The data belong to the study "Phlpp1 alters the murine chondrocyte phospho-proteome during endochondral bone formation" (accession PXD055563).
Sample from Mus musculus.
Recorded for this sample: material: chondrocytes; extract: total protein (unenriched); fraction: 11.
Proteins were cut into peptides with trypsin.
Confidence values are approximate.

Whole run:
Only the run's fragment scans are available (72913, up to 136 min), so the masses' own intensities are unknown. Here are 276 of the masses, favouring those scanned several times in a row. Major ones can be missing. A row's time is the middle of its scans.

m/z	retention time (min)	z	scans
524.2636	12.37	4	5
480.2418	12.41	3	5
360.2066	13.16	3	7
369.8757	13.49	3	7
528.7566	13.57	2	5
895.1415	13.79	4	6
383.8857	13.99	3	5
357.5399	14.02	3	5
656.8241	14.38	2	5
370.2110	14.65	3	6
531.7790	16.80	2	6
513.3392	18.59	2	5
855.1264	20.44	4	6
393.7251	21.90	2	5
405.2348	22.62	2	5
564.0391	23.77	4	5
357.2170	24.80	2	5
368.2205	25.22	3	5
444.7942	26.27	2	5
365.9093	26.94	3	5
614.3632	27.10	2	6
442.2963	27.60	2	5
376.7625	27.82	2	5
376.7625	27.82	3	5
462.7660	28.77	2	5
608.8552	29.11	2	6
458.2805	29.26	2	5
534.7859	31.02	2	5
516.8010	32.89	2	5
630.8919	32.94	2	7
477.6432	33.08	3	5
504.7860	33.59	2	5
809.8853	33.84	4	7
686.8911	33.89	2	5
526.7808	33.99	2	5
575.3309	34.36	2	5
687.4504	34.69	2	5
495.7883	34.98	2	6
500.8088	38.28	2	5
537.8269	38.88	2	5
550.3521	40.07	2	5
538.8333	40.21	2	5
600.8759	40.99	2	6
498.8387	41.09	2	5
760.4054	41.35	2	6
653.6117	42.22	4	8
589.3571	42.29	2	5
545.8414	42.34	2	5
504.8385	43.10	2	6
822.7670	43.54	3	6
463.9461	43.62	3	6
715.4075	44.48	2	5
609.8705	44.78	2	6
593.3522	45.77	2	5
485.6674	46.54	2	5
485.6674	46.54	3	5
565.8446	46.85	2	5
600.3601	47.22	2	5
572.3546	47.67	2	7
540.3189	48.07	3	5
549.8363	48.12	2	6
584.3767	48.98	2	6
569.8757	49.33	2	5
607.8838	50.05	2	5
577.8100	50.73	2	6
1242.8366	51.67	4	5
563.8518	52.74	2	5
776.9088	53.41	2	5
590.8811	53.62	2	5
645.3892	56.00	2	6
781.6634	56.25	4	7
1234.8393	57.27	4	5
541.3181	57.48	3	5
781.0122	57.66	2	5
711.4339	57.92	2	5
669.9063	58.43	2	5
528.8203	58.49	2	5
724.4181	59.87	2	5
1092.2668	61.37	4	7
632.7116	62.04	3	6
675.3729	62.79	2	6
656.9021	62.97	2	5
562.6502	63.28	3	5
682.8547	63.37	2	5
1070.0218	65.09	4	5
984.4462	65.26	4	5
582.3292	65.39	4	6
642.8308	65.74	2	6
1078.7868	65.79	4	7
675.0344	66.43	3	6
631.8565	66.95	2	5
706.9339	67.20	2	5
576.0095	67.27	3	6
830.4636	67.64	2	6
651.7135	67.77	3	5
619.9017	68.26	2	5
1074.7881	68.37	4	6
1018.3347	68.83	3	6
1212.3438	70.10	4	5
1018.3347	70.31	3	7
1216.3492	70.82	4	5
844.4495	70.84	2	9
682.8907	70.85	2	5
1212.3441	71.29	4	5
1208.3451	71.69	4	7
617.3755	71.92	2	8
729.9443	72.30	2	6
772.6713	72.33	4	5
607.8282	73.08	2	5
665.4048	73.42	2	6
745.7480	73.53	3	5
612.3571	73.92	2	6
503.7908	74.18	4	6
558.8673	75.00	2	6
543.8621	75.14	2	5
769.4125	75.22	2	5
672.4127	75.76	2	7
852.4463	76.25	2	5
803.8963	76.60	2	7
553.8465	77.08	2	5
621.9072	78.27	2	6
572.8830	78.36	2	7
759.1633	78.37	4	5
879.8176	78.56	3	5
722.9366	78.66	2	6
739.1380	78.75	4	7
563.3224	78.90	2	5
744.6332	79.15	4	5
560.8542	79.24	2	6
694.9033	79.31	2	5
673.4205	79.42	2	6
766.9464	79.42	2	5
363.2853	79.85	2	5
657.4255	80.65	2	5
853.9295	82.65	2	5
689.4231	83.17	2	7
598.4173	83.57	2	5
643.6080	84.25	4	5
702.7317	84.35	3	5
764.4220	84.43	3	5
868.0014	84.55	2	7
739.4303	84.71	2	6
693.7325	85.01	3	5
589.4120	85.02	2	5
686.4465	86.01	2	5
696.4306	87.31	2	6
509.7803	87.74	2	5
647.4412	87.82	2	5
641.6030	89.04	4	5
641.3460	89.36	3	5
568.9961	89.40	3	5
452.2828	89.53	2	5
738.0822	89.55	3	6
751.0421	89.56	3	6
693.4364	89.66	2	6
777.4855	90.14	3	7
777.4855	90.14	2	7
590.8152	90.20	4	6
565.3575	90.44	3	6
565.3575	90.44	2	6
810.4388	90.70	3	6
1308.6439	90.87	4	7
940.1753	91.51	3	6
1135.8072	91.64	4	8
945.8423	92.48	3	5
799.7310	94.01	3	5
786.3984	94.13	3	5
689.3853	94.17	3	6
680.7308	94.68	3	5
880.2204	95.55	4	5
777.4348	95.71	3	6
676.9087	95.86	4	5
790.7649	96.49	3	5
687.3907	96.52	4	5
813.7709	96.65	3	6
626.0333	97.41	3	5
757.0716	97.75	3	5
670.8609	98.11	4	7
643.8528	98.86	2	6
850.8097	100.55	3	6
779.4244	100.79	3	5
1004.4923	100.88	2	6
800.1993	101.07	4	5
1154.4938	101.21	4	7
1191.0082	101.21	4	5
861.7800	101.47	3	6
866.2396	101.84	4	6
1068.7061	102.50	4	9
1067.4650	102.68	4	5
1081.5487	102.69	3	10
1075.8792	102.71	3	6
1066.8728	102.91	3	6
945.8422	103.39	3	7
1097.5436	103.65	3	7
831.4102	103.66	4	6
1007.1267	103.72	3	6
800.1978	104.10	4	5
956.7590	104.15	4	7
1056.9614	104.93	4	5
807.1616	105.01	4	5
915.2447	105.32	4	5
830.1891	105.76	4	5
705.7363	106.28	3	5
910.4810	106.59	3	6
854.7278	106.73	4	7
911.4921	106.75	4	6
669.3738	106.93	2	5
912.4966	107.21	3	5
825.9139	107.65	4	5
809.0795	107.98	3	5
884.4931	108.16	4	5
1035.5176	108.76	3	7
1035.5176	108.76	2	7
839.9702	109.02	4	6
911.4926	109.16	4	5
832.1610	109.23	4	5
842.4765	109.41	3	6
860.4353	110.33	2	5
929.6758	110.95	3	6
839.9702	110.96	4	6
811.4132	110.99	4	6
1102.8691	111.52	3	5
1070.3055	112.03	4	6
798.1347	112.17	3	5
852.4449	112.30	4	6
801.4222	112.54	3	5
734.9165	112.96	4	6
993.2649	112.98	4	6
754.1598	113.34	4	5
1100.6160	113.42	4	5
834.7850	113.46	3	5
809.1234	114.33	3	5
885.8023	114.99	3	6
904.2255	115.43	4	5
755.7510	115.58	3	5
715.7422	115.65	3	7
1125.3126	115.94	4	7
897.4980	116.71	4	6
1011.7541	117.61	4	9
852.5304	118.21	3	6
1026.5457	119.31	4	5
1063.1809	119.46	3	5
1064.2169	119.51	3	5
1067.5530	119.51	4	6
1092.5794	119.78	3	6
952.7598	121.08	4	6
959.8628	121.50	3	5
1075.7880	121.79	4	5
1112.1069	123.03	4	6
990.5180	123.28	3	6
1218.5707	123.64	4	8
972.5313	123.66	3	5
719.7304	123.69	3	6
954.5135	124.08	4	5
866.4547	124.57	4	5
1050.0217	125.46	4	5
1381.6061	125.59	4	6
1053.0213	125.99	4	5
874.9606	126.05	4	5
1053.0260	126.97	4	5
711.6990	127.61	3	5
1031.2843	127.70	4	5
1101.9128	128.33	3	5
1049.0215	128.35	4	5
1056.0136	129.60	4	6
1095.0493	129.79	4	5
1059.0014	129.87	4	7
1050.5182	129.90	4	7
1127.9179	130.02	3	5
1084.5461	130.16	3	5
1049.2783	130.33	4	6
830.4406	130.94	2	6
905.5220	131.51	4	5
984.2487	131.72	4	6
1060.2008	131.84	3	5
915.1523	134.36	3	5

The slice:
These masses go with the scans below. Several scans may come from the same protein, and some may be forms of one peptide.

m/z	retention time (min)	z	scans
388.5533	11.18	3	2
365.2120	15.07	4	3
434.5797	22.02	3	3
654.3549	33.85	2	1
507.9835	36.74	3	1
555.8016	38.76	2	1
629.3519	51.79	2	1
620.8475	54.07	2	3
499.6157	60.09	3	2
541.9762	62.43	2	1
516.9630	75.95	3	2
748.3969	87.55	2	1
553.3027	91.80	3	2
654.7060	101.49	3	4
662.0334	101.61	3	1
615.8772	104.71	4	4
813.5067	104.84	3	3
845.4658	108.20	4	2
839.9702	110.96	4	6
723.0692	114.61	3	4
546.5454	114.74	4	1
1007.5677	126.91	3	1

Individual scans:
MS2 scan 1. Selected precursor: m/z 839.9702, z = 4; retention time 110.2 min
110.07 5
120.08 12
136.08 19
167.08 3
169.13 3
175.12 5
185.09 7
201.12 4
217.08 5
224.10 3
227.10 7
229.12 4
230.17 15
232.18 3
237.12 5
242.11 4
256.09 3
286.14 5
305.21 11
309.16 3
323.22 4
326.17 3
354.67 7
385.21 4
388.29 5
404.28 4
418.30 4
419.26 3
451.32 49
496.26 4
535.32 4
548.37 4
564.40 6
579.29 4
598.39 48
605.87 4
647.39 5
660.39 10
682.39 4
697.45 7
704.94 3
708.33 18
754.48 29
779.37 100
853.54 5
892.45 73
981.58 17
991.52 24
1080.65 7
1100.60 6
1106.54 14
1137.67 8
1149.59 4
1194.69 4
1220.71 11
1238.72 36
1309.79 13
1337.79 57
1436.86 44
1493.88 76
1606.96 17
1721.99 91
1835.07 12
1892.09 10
Match: (tmtpro)-K(tmtpro)EDVGTVVGIDLGTTYSC(cam)VGVFK(tmtpro) (prob. 0.99)
Matched peaks:
451.32 y1
598.39 y2
697.45 y3
754.48 y4
853.54 y5
1100.60 y7
981.58 b3
1080.65 b4
1137.67 b5
1238.72 b6
1337.79 b7
1436.86 b8
1493.88 b9
1606.96 b10
1721.99 b11
1835.07 b12
1892.09 b13
1220.71 b6-H2O
660.39 b7-H2O++
1309.79 a7
201.12 internal TV
229.12 internal ID
286.14 internal GID
385.21 internal VGID
120.08 imm(F)
136.08 imm(Y)
305.21 cleaved tag

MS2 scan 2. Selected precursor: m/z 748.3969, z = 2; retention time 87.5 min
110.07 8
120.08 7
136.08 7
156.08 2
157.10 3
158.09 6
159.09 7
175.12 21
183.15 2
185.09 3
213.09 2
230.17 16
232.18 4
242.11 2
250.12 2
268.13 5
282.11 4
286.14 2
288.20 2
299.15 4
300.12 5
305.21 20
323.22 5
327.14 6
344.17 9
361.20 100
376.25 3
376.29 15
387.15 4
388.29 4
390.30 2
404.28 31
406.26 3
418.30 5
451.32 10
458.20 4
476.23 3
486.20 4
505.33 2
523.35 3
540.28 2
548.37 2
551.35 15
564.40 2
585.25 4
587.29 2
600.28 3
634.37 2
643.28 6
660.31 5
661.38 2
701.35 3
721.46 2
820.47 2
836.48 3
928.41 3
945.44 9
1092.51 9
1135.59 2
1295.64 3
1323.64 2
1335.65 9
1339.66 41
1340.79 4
Match: (tmtpro)-VFPTSPSDWR (prob. 0.99)
Matched peaks:
175.12 y1
361.20 y2
476.23 y3
660.31 y5
945.44 y8
1092.51 y9
404.28 b1
551.35 b2
836.48 b5
1135.59 b8
158.09 y1-NH3
344.17 y2-NH3
643.28 y5-NH3
928.41 y8-NH3
376.29 a1
523.35 a2
157.10 internal SP-CO
185.09 internal SP
268.13 internal PTS-H2O
282.11 internal PSD-H2O
286.14 internal PTS
300.12 internal PSD
387.15 internal SPSD
486.20 internal PSDW
585.25 internal PTSPSD
120.08 imm(F)
159.09 imm(W)
305.21 cleaved tag

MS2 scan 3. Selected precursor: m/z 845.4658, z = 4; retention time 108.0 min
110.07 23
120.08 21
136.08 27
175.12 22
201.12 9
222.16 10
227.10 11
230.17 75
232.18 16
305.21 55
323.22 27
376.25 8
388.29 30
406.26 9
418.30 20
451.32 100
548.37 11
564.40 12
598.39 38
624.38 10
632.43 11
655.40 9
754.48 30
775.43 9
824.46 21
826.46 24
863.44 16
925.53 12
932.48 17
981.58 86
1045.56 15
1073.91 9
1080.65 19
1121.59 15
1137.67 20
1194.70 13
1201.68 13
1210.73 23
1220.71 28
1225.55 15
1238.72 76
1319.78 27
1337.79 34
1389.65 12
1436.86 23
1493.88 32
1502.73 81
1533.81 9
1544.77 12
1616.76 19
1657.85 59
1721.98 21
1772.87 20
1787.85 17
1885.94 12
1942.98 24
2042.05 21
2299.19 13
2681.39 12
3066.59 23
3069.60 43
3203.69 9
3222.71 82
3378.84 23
Match: not identified

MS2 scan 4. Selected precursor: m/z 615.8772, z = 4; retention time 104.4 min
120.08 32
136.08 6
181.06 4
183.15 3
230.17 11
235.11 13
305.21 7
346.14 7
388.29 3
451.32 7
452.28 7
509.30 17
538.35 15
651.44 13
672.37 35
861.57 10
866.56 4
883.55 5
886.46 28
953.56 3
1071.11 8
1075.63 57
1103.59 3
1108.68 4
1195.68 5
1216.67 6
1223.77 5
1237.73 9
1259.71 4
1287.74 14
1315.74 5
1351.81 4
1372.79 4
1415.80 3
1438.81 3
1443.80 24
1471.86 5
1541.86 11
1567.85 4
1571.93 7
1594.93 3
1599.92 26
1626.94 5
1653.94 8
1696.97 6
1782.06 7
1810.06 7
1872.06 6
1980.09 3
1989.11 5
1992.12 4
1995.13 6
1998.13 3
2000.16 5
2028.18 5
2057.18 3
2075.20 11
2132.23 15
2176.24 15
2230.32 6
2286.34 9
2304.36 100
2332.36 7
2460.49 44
Match: (tmtpro)-K(tmtpro)ELEEIVQPIISK(tmtpro) with a sodium ion in place of a proton (+21.982 Da) (unlocalised) (prob. 0.90)
Matched peaks:
451.32 y1
538.35 y2
651.44 y3
861.57 y5
1594.93 y11
866.56 b2
1108.68 b4
1259.71 b5
1372.79 b6
1471.86 b7
1599.92 b8
1696.97 b9
1810.06 b10
953.56 b11-NH3++
1571.93 a8
1782.06 a10
2460.49 precursor
305.21 cleaved tag

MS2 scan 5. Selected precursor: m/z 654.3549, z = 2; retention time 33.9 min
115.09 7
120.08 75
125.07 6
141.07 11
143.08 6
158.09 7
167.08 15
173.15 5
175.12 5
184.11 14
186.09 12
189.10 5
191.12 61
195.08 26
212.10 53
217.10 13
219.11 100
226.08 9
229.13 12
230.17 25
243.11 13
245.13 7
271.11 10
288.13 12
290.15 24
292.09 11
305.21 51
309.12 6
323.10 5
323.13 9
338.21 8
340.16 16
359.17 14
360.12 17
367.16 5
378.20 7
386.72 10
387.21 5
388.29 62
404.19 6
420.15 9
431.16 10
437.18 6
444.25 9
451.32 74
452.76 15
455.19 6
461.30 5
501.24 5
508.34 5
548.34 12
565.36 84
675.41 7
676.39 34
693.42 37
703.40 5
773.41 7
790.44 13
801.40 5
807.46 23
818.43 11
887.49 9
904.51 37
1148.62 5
Match: FAANPNQNK(tmtpro) (prob. 0.99)
Matched peaks:
451.32 y1
565.36 y2
693.42 y3
807.46 y4
904.51 y5
452.76 y5++
219.11 b2
290.15 b3
404.19 b4
501.24 b5
548.34 y2-NH3
675.41 y3-H2O
676.39 y3-NH3
790.44 y4-NH3
887.49 y5-NH3
444.25 y5-NH3++
191.12 a2
115.09 internal AA-CO
143.08 internal AA
158.09 internal AN-CO
184.11 internal NP-CO
186.09 internal AN
212.10 internal NP
243.11 internal NQ
340.16 internal PNQ
120.08 imm(F)
305.21 cleaved tag

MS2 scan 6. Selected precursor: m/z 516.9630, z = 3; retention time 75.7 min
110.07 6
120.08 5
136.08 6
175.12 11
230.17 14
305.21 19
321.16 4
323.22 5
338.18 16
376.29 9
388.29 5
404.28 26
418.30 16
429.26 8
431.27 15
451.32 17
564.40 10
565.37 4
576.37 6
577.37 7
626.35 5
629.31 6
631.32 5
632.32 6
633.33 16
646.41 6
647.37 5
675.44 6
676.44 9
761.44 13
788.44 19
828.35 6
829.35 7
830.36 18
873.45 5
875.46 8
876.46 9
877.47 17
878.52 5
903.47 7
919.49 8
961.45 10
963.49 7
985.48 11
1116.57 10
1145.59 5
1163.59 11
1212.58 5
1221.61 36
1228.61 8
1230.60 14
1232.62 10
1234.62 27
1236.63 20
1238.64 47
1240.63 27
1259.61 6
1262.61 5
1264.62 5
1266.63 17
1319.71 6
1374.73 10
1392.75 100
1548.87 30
Match: (tmtpro)-VLEDSDLK(tmtpro) plus a sodium ion in place of a proton (+21.982 Da), site not determined (prob. 0.90)
Matched peaks:
451.32 y1
564.40 y2
788.44 y4
903.47 y5
1145.59 y7
404.28 b1
646.41 b3
761.44 b4
985.48 b6
376.29 a1
1548.87 precursor
305.21 cleaved tag

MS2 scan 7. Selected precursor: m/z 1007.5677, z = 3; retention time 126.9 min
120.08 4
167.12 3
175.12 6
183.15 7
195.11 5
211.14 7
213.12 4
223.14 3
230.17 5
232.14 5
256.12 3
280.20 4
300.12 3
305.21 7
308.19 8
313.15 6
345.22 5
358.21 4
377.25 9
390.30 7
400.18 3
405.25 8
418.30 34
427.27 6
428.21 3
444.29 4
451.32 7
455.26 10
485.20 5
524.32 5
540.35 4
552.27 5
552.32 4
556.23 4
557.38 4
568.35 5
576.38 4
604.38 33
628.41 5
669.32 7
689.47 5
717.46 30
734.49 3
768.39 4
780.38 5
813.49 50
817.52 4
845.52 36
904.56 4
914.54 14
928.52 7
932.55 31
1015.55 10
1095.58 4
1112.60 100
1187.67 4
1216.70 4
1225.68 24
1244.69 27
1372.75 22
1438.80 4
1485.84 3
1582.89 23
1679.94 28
Match: (tmtpro)-LWLQSPTGGPPPIFLPSDGQALVLGR (prob. 0.99)
Matched peaks:
175.12 y1
232.14 y2
345.22 y3
444.29 y4
557.38 y5
628.41 y6
813.49 y8
928.52 y9
1015.55 y10
1112.60 y11
1225.68 y12
1372.75 y13
1485.84 y14
1582.89 y15
1679.94 y16
418.30 b1
604.38 b2
717.46 b3
845.52 b4
932.55 b5
1187.67 b8
1244.69 b9
1438.80 b11
427.27 y4-NH3
540.35 y5-NH3
1095.58 y11-NH3
914.54 b5-H2O
390.30 a1
576.38 a2
689.47 a3
817.52 a4
904.56 a5
1216.70 a9
167.12 internal PP-CO
183.15 internal PI-CO
195.11 internal PP
211.14 internal PI
300.12 internal PSD
308.19 internal PPI
313.15 internal QSP
358.21 internal PIF
405.25 internal PPPI
455.26 internal PPIF
485.20 internal PSDGQ
552.32 internal PPPIF
556.23 internal PSDGQA
568.35 internal PPIFL
120.08 imm(F)
305.21 cleaved tag

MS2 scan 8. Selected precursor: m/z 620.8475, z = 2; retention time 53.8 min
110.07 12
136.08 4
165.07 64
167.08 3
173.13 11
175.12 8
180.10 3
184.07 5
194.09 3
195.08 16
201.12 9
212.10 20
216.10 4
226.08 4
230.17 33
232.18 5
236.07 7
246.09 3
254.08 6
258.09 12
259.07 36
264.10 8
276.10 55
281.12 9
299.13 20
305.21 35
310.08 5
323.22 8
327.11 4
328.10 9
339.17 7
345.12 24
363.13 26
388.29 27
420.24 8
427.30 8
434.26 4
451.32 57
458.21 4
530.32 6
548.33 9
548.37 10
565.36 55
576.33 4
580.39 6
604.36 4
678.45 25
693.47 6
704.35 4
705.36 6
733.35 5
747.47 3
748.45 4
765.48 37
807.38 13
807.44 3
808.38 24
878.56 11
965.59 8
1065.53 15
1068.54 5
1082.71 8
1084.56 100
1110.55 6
Match: M(ox)QSLSLNK(tmtpro) (prob. 0.99)
Matched peaks:
451.32 y1
565.36 y2
678.45 y3
765.48 y4
878.56 y5
965.59 y6
276.10 b2
363.13 b3
548.33 y2-NH3
747.47 y4-H2O
748.45 y4-NH3
212.10 b2-CH4SO
258.09 b2-H2O
259.07 b2-NH3
299.13 b3-CH4SO
345.12 b3-H2O
458.21 b4-H2O
305.21 cleaved tag

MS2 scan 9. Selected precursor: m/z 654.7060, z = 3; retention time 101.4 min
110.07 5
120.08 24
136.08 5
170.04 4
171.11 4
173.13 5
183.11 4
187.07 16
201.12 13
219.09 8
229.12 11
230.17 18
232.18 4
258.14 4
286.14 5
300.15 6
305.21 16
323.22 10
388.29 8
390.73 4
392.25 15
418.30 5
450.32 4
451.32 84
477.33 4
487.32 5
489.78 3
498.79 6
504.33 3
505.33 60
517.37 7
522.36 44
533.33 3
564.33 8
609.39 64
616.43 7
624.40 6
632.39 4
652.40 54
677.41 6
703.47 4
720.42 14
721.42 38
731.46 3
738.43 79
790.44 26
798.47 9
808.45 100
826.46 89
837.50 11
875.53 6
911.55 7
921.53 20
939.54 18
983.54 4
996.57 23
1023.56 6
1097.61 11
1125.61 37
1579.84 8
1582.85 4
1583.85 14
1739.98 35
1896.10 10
Match: (tmtpro)-SLFSSIGEVESAK(tmtpro) (prob. 0.99)
Matched peaks:
451.32 y1
522.36 y2
609.39 y3
738.43 y4
837.50 y5
1023.56 y7
392.25 b1
505.33 b2
652.40 b3
826.46 b5
939.54 b6
996.57 b7
1125.61 b8
720.42 y4-H2O
487.32 b2-H2O
721.42 b4-H2O
808.45 b5-H2O
921.53 b6-H2O
477.33 a2
624.40 a3
798.47 a5
911.55 a6
1097.61 a8
171.11 internal IG
173.13 internal SI-CO
183.11 internal SI-H2O
187.07 internal GE
201.12 internal SI
229.12 internal EV
258.14 internal SIG
286.14 internal GEV
300.15 internal IGE
120.08 imm(F)
305.21 cleaved tag

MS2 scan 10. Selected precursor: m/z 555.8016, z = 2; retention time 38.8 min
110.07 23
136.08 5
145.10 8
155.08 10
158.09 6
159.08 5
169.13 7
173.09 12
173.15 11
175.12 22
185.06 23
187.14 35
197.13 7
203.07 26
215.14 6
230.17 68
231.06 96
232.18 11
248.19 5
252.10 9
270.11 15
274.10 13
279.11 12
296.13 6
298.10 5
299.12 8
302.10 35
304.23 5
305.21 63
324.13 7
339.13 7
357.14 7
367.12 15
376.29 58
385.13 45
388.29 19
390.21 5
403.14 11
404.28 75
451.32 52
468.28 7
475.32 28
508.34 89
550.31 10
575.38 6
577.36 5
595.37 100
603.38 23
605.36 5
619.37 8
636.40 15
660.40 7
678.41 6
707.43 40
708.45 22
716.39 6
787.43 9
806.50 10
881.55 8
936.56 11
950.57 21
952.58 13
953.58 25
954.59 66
Match: DDATLSGK(tmtpro) (prob. 0.99)
Matched peaks:
451.32 y1
508.34 y2
595.37 y3
708.45 y4
231.06 b2
302.10 b3
403.14 b4
577.36 y3-H2O
385.13 b4-H2O
203.07 a2
274.10 a3
305.21 cleaved tag

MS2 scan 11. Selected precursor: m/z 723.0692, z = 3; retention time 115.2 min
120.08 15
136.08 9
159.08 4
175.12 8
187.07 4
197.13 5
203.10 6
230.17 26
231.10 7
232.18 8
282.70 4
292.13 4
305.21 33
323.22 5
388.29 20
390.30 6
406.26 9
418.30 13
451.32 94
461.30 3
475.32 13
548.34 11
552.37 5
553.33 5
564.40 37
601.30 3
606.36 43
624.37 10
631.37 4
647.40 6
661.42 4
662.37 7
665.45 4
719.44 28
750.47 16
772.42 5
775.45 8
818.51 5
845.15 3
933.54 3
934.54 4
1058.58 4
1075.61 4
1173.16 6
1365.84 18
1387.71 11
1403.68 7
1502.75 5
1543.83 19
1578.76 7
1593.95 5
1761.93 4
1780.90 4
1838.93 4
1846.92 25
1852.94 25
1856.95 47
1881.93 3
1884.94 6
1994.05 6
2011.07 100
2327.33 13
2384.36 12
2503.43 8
Match: (tmtpro)-TFAPEEISAMVLTK(tmtpro) plus a sodium ion in place of a proton (+21.982 Da), site not determined (prob. 0.90)
Matched peaks:
451.32 y1
552.37 y2
665.45 y3
1543.83 y11
772.42 y11++
1761.93 y13
406.26 b1
553.33 b2
624.37 b3
1403.68 b10
1502.75 b11
606.36 b3-H2O
120.08 imm(F)
305.21 cleaved tag

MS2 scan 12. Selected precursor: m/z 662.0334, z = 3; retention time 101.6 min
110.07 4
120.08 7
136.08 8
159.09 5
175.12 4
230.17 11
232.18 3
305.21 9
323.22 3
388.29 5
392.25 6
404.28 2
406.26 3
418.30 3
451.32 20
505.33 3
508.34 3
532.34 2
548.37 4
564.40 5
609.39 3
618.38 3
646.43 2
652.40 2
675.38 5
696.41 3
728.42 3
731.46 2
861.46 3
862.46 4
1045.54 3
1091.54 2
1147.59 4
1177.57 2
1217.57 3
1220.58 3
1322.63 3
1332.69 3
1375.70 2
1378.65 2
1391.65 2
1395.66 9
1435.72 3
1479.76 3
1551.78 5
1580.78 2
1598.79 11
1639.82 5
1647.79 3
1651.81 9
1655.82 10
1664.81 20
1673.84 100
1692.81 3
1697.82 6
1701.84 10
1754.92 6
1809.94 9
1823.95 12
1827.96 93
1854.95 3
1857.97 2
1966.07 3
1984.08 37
Match: (tmtpro)-SLFSSIGEVESAK(tmtpro) and a sodium ion in place of a proton (+21.982 Da), position not fixed by the fragments (prob. 0.40)
Matched peaks:
451.32 y1
609.39 y3
1045.54 y7
1332.69 y10
1479.76 y11
392.25 b1
505.33 b2
652.40 b3
1375.70 b10
1984.08 precursor
120.08 imm(F)
305.21 cleaved tag

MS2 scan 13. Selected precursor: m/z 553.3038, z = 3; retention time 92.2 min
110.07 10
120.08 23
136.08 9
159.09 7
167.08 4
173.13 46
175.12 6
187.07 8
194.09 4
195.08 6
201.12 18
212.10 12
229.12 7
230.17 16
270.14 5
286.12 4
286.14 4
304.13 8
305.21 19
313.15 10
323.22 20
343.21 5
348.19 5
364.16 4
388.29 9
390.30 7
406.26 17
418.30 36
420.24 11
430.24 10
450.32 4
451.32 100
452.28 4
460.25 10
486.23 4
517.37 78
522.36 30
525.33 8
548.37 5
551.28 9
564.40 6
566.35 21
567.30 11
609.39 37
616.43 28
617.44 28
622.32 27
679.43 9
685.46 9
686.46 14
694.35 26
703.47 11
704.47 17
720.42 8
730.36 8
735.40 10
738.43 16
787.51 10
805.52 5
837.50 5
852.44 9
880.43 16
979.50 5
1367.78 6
Relative to scan 9, the neutral mass is about 304.21 Da lighter. The peaks in common include scan 9's y1, y2, y3, y4 and y5. Moved by the same mass: that scan's b2 to 201.12, b3 to 348.19.
Match: SLFSSIGEVESAK(tmtpro) (prob. 0.99)
Matched peaks:
451.32 y1
522.36 y2
609.39 y3
738.43 y4
837.50 y5
201.12 b2
348.19 b3
720.42 y4-H2O
173.13 a2
286.14 internal GEV
120.08 imm(F)
305.21 cleaved tag

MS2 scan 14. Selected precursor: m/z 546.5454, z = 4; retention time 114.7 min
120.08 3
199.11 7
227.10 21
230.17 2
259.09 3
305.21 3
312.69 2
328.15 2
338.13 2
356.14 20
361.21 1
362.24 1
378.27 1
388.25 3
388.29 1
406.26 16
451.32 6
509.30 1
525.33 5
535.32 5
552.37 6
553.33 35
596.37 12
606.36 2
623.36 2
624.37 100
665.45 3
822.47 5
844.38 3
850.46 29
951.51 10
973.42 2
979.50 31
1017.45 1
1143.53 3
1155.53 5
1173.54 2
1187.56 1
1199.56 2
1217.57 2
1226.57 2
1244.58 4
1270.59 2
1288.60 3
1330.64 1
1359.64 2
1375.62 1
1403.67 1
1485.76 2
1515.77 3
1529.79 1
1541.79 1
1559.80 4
Compared with scan 11, the neutral mass is about 15.97 Da heavier. Recurring here: scan 11's b1, b2, b3, y1, y2 and y3. Moved by the same mass: that scan's y11 to 1559.80.
Match: (tmtpro)-TFAPEEISAMVLTK(tmtpro) with a calcium ion in place of two protons (+37.947 Da) (unlocalised) (prob. 0.90)
Matched peaks:
451.32 y1
552.37 y2
665.45 y3
1559.80 y11
406.26 b1
553.33 b2
624.37 b3
850.46 b5
1017.45 b6
1217.57 b8
1288.60 b9
1541.79 y11-H2O
535.32 b2-H2O
606.36 b3-H2O
1199.56 b8-H2O
1270.59 b9-H2O
378.27 a1
525.33 a2
596.37 a3
822.47 a5
199.11 internal PE-CO
227.10 internal PE
120.08 imm(F)
305.21 cleaved tag

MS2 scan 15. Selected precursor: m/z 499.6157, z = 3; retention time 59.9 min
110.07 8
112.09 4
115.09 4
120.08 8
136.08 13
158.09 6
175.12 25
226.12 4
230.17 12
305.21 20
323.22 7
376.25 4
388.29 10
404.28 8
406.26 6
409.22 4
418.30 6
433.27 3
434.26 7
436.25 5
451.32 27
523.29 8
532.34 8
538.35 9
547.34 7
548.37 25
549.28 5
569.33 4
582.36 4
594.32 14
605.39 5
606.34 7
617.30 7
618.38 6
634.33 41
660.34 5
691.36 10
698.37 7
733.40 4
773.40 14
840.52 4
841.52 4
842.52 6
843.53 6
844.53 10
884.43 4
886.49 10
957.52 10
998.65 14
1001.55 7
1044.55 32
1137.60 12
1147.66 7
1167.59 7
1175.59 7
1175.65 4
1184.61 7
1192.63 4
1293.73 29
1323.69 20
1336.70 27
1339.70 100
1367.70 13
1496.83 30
Match: (tmtpro)-MSAIRPQSFR (prob. 0.99)
Matched peaks:
175.12 y1
409.22 y3
634.33 y5
436.25 b1
523.29 b2
594.32 b3
1175.65 b8
158.09 y1-NH3
617.30 y5-NH3
773.40 y6-NH3
886.49 y7-NH3
957.52 y8-NH3
1044.55 y9-NH3
1147.66 a8
1496.83 precursor
112.09 imm(R-NH3)
120.08 imm(F)
305.21 cleaved tag

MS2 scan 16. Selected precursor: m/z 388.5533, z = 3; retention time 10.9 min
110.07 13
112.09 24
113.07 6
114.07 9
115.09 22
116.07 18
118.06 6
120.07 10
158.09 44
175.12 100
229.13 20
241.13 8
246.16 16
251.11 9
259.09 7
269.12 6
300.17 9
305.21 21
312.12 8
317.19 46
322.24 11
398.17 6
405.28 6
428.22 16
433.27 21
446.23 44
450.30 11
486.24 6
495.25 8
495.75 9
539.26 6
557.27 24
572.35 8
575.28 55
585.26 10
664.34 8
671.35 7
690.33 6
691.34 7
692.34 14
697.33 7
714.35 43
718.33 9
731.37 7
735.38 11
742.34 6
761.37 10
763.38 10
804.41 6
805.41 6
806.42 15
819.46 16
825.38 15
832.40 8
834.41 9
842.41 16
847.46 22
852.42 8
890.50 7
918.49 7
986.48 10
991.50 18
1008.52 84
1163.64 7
Match: (tmtpro)-QREEAAR (prob. 0.99)
Matched peaks:
175.12 y1
246.16 y2
317.19 y3
446.23 y4
575.28 y5
731.37 y6
433.27 b1
847.46 b4
918.49 b5
158.09 y1-NH3
229.13 y2-NH3
300.17 y3-NH3
428.22 y4-H2O
557.27 y5-H2O
714.35 y6-NH3
572.35 b2-NH3
405.28 a1
819.46 a4
890.50 a5
1163.64 precursor
259.09 internal EE
112.09 imm(R-NH3)
305.21 cleaved tag

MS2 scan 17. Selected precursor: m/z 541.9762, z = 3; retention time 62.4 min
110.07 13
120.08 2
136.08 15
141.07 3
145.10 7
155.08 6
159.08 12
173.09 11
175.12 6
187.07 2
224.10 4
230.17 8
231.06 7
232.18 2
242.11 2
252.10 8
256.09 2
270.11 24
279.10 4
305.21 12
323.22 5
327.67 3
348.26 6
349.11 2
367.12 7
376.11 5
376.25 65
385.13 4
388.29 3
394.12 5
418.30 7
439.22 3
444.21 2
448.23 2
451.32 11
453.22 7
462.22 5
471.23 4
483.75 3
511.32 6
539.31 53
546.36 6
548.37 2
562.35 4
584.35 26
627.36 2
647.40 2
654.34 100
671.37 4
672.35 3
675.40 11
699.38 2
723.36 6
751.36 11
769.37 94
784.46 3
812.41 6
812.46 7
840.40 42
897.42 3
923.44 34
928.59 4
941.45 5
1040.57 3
Match: (tmtpro)-LQEHLDPALQR (prob. 0.90)
Matched peaks:
175.12 y1
584.35 y5
699.38 y6
418.30 b1
546.36 b2
675.40 b3
812.46 b4
1040.57 b6
647.40 a3
784.46 a4
110.07 imm(H)
305.21 cleaved tag

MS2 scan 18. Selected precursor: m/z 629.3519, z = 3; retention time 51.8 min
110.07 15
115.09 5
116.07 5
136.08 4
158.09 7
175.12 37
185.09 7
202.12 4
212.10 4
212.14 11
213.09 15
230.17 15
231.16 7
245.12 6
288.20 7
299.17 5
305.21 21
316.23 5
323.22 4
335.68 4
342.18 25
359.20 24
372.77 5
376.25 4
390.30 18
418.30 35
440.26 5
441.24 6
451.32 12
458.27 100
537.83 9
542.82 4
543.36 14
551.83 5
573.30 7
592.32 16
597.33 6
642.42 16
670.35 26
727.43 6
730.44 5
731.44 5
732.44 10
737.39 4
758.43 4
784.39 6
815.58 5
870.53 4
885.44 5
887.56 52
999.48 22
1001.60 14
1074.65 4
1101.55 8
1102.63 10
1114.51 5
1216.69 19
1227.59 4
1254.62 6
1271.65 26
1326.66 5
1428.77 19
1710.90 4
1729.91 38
Match: (tmtpro)-RVVIDNTNPDVPSR (prob. 0.99)
Matched peaks:
175.12 y1
359.20 y3
458.27 y4
573.30 y5
670.35 y6
335.68 y6++
784.39 y7
885.44 y8
999.48 y9
1114.51 y10
1227.59 y11
1326.66 y12
231.16 b1++
887.56 b5
1001.60 b6
551.83 b7++
1216.69 b8
1428.77 b10
158.09 y1-NH3
245.12 y2-NH3
342.18 y3-NH3
440.26 y4-H2O
441.24 y4-NH3
543.36 b2-NH3
642.42 b3-NH3
870.53 b5-NH3
542.82 b7-H2O++
185.09 internal PS
212.10 internal NP
213.09 internal PD
305.21 cleaved tag

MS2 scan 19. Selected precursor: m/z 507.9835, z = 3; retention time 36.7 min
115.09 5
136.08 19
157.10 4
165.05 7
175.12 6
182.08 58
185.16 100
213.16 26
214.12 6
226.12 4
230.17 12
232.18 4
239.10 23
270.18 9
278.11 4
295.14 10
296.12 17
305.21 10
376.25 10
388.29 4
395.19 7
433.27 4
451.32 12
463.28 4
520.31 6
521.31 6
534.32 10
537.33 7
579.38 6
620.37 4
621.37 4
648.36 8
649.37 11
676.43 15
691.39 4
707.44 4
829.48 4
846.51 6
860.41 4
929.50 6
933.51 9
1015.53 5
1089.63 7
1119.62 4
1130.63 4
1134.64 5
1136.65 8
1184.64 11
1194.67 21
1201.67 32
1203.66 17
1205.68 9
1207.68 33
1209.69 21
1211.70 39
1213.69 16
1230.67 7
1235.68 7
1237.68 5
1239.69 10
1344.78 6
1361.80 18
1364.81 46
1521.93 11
Match: (tmtpro)-AGTVGRPGAK(tmtpro) (prob. 0.90)
Matched peaks:
451.32 y1
579.38 y3
676.43 y4
376.25 b1
433.27 b2
534.32 b3
846.51 b6
829.48 b6-NH3
463.28 b7-H2O++
1521.93 precursor
305.21 cleaved tag

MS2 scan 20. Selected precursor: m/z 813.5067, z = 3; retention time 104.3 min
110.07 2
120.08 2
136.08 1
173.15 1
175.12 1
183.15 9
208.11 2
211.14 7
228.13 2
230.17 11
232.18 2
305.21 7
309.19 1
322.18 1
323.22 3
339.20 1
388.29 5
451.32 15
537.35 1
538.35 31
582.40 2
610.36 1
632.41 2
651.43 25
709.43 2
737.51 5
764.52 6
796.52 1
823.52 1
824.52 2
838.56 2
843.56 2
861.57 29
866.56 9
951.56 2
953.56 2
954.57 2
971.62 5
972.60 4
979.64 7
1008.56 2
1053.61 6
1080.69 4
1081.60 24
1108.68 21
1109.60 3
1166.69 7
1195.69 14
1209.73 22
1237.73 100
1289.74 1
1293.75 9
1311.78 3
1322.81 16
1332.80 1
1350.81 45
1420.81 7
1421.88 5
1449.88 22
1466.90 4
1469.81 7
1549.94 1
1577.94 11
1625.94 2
Against scan 4, this peptide measures about 21.98 Da lighter. Shared peaks include that scan's b2, b4, y1, y2, y3 and y5. Shifted by that mass: scan 4's b5 to 1237.73, b6 to 1350.81, b7 to 1449.88, b8 to 1577.94.
Match: (tmtpro)-K(tmtpro)ELEEIVQPIISK(tmtpro) (prob. 0.99)
Matched peaks:
451.32 y1
538.35 y2
651.43 y3
764.52 y4
861.57 y5
737.51 b1
866.56 b2
979.64 b3
1108.68 b4
1237.73 b5
1350.81 b6
1449.88 b7
1577.94 b8
843.56 y5-H2O
971.62 y6-H2O
972.60 y6-NH3
610.36 b5-H2O++
1332.80 b6-H2O
838.56 a2
1080.69 a4
1209.73 a5
1322.81 a6
1421.88 a7
1549.94 a8
183.15 internal PI-CO
211.14 internal PI
228.13 internal VQ
339.20 internal QPI
305.21 cleaved tag

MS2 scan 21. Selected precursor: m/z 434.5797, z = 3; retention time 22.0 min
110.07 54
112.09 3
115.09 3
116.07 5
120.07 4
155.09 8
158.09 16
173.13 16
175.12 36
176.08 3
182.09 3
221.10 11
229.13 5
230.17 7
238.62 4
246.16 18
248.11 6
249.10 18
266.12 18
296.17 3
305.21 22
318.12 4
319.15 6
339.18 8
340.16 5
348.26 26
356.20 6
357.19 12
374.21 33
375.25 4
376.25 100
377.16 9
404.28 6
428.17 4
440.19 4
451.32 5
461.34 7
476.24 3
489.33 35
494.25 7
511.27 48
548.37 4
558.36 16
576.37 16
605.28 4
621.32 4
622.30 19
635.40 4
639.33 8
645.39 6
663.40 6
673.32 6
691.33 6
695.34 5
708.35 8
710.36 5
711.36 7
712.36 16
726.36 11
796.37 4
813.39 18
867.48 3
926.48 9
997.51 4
Match: (tmtpro)-ALSSQHQAR (prob. 0.99)
Matched peaks:
175.12 y1
246.16 y2
374.21 y3
511.27 y4
639.33 y5
726.36 y6
813.39 y7
926.48 y8
376.25 b1
489.33 b2
576.37 b3
663.40 b4
158.09 y1-NH3
229.13 y2-NH3
356.20 y3-H2O
357.19 y3-NH3
494.25 y4-NH3
622.30 y5-NH3
708.35 y6-H2O
796.37 y7-NH3
558.36 b3-H2O
645.39 b4-H2O
348.26 a1
461.34 a2
548.37 a3
635.40 a4
266.12 internal QH
440.19 internal SSQH
110.07 imm(H)
112.09 imm(R-NH3)
305.21 cleaved tag

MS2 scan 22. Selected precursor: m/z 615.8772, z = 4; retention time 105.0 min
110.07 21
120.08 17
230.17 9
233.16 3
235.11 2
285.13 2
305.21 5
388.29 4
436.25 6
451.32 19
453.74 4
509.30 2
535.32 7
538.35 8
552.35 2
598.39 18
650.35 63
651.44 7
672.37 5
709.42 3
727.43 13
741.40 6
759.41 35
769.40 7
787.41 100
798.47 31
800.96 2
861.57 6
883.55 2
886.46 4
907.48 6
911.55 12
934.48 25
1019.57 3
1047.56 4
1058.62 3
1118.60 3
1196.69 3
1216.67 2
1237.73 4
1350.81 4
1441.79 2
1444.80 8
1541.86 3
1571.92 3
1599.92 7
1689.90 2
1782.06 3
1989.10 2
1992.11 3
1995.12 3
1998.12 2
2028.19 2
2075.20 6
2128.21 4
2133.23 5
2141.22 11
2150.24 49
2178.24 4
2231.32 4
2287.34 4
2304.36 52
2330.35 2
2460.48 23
The same neutral mass and time as scan 4, whose b8, y2, y3 and y5 are here too. So this is probably the same peptide, though this scan can't settle it alone.
Match: unassigned

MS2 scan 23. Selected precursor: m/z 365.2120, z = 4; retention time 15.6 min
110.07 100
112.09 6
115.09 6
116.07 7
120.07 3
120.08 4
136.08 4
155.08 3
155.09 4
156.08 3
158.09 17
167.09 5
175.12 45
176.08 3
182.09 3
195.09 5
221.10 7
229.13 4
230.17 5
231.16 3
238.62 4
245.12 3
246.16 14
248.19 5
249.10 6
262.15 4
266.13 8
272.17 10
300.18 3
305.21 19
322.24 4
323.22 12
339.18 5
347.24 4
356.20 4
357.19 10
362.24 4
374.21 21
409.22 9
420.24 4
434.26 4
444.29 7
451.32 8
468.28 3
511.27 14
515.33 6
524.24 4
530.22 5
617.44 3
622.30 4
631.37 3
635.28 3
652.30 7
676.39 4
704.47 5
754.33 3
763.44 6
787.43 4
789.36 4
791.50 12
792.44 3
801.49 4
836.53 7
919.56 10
Against scan 21, this peptide measures about 156.10 Da heavier. Recurring here: that scan's y1, y2, y3 and y4.
Match: (tmtpro)-RALSSQHQAR (prob. 0.99)
Matched peaks:
175.12 y1
246.16 y2
374.21 y3
511.27 y4
231.16 b1++
323.22 b3++
158.09 y1-NH3
229.13 y2-NH3
356.20 y3-H2O
357.19 y3-NH3
622.30 y5-NH3
515.33 b2-NH3
801.49 b5-H2O
617.44 a3
266.13 internal QH
110.07 imm(H)
112.09 imm(R-NH3)
305.21 cleaved tag

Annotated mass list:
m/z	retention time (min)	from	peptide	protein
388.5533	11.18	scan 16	(tmtpro)-QREEAAR	Pdap1
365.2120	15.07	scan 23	(tmtpro)-RALSSQHQAR	Hspa5
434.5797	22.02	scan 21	(tmtpro)-ALSSQHQAR	Hspa5
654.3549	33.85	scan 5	FAANPNQNK(tmtpro)	Elavl1
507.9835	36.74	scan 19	(tmtpro)-AGTVGRPGAK(tmtpro)	P3h3
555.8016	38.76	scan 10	DDATLSGK(tmtpro)	Pdap1
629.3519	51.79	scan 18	(tmtpro)-RVVIDNTNPDVPSR	Pnkp
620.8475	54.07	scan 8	M(ox)QSLSLNK(tmtpro)	Pdap1
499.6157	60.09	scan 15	(tmtpro)-MSAIRPQSFR	P3h3
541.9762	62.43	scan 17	(tmtpro)-LQEHLDPALQR	Pnkp
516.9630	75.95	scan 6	(tmtpro)-VLEDSDLK(tmtpro) with a sodium ion in place of a proton (+21.982 Da); the site is not settled	Hspa5
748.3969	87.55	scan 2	(tmtpro)-VFPTSPSDWR	Pnkp
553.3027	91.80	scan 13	SLFSSIGEVESAK(tmtpro)	Elavl1
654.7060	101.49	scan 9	(tmtpro)-SLFSSIGEVESAK(tmtpro)	Elavl1
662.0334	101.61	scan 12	(tmtpro)-SLFSSIGEVESAK(tmtpro) + a sodium ion in place of a proton (+21.982 Da) (site open) (only a guess)	Elavl1, if the peptide is right
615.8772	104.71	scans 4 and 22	(tmtpro)-K(tmtpro)ELEEIVQPIISK(tmtpro) + a sodium ion in place of a proton (+21.982 Da) (site open)	Hspa5
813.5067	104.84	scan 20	(tmtpro)-K(tmtpro)ELEEIVQPIISK(tmtpro)	Hspa5
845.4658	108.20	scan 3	unknown	-
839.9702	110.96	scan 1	(tmtpro)-K(tmtpro)EDVGTVVGIDLGTTYSC(cam)VGVFK(tmtpro)	Hspa5
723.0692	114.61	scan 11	(tmtpro)-TFAPEEISAMVLTK(tmtpro) + a sodium ion in place of a proton (+21.982 Da) (site open)	Hspa5
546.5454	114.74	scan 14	(tmtpro)-TFAPEEISAMVLTK(tmtpro) plus a calcium ion in place of two protons (+37.947 Da), site not determined	Hspa5
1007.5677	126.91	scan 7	(tmtpro)-LWLQSPTGGPPPIFLPSDGQALVLGR	Pnkp

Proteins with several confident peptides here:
- Scans 1, 4, 6, 11, 14, 20, 21 and 23: 6 peptides of Endoplasmic reticulum chaperone BiP (Hspa5, P20029). These scans cover residues 25-47, 140-153, 298-307, 346-353 and 622-634 of its 655 residues.
- Scans 2, 7, 17 and 18: 4 peptides of Bifunctional polynucleotide phosphatase/kinase (Pnkp, Q9JLV6). These scans cover residues 10-35, 183-192, 417-430 and 504-514 of its 522 residues.
- Scans 5, 9 and 13: 2 peptides of ELAV-like protein 1 (Elavl1, P70372). These scans cover residues 38-50 and 183-191 of its 326 residues. Scan 12 may belong here too.
- Scans 8, 10 and 16: 3 peptides of 28 kDa heat- and acid-stable phosphoprotein (Pdap1, Q3UHX2). These scans cover residues 149-155, 165-172 and 174-181 of its 181 residues.
- Scans 15 and 19: 2 peptides of Prolyl 3-hydroxylase 3 (P3h3, Q8CG70). These scans cover residues 198-207 and 520-529 of its 732 residues.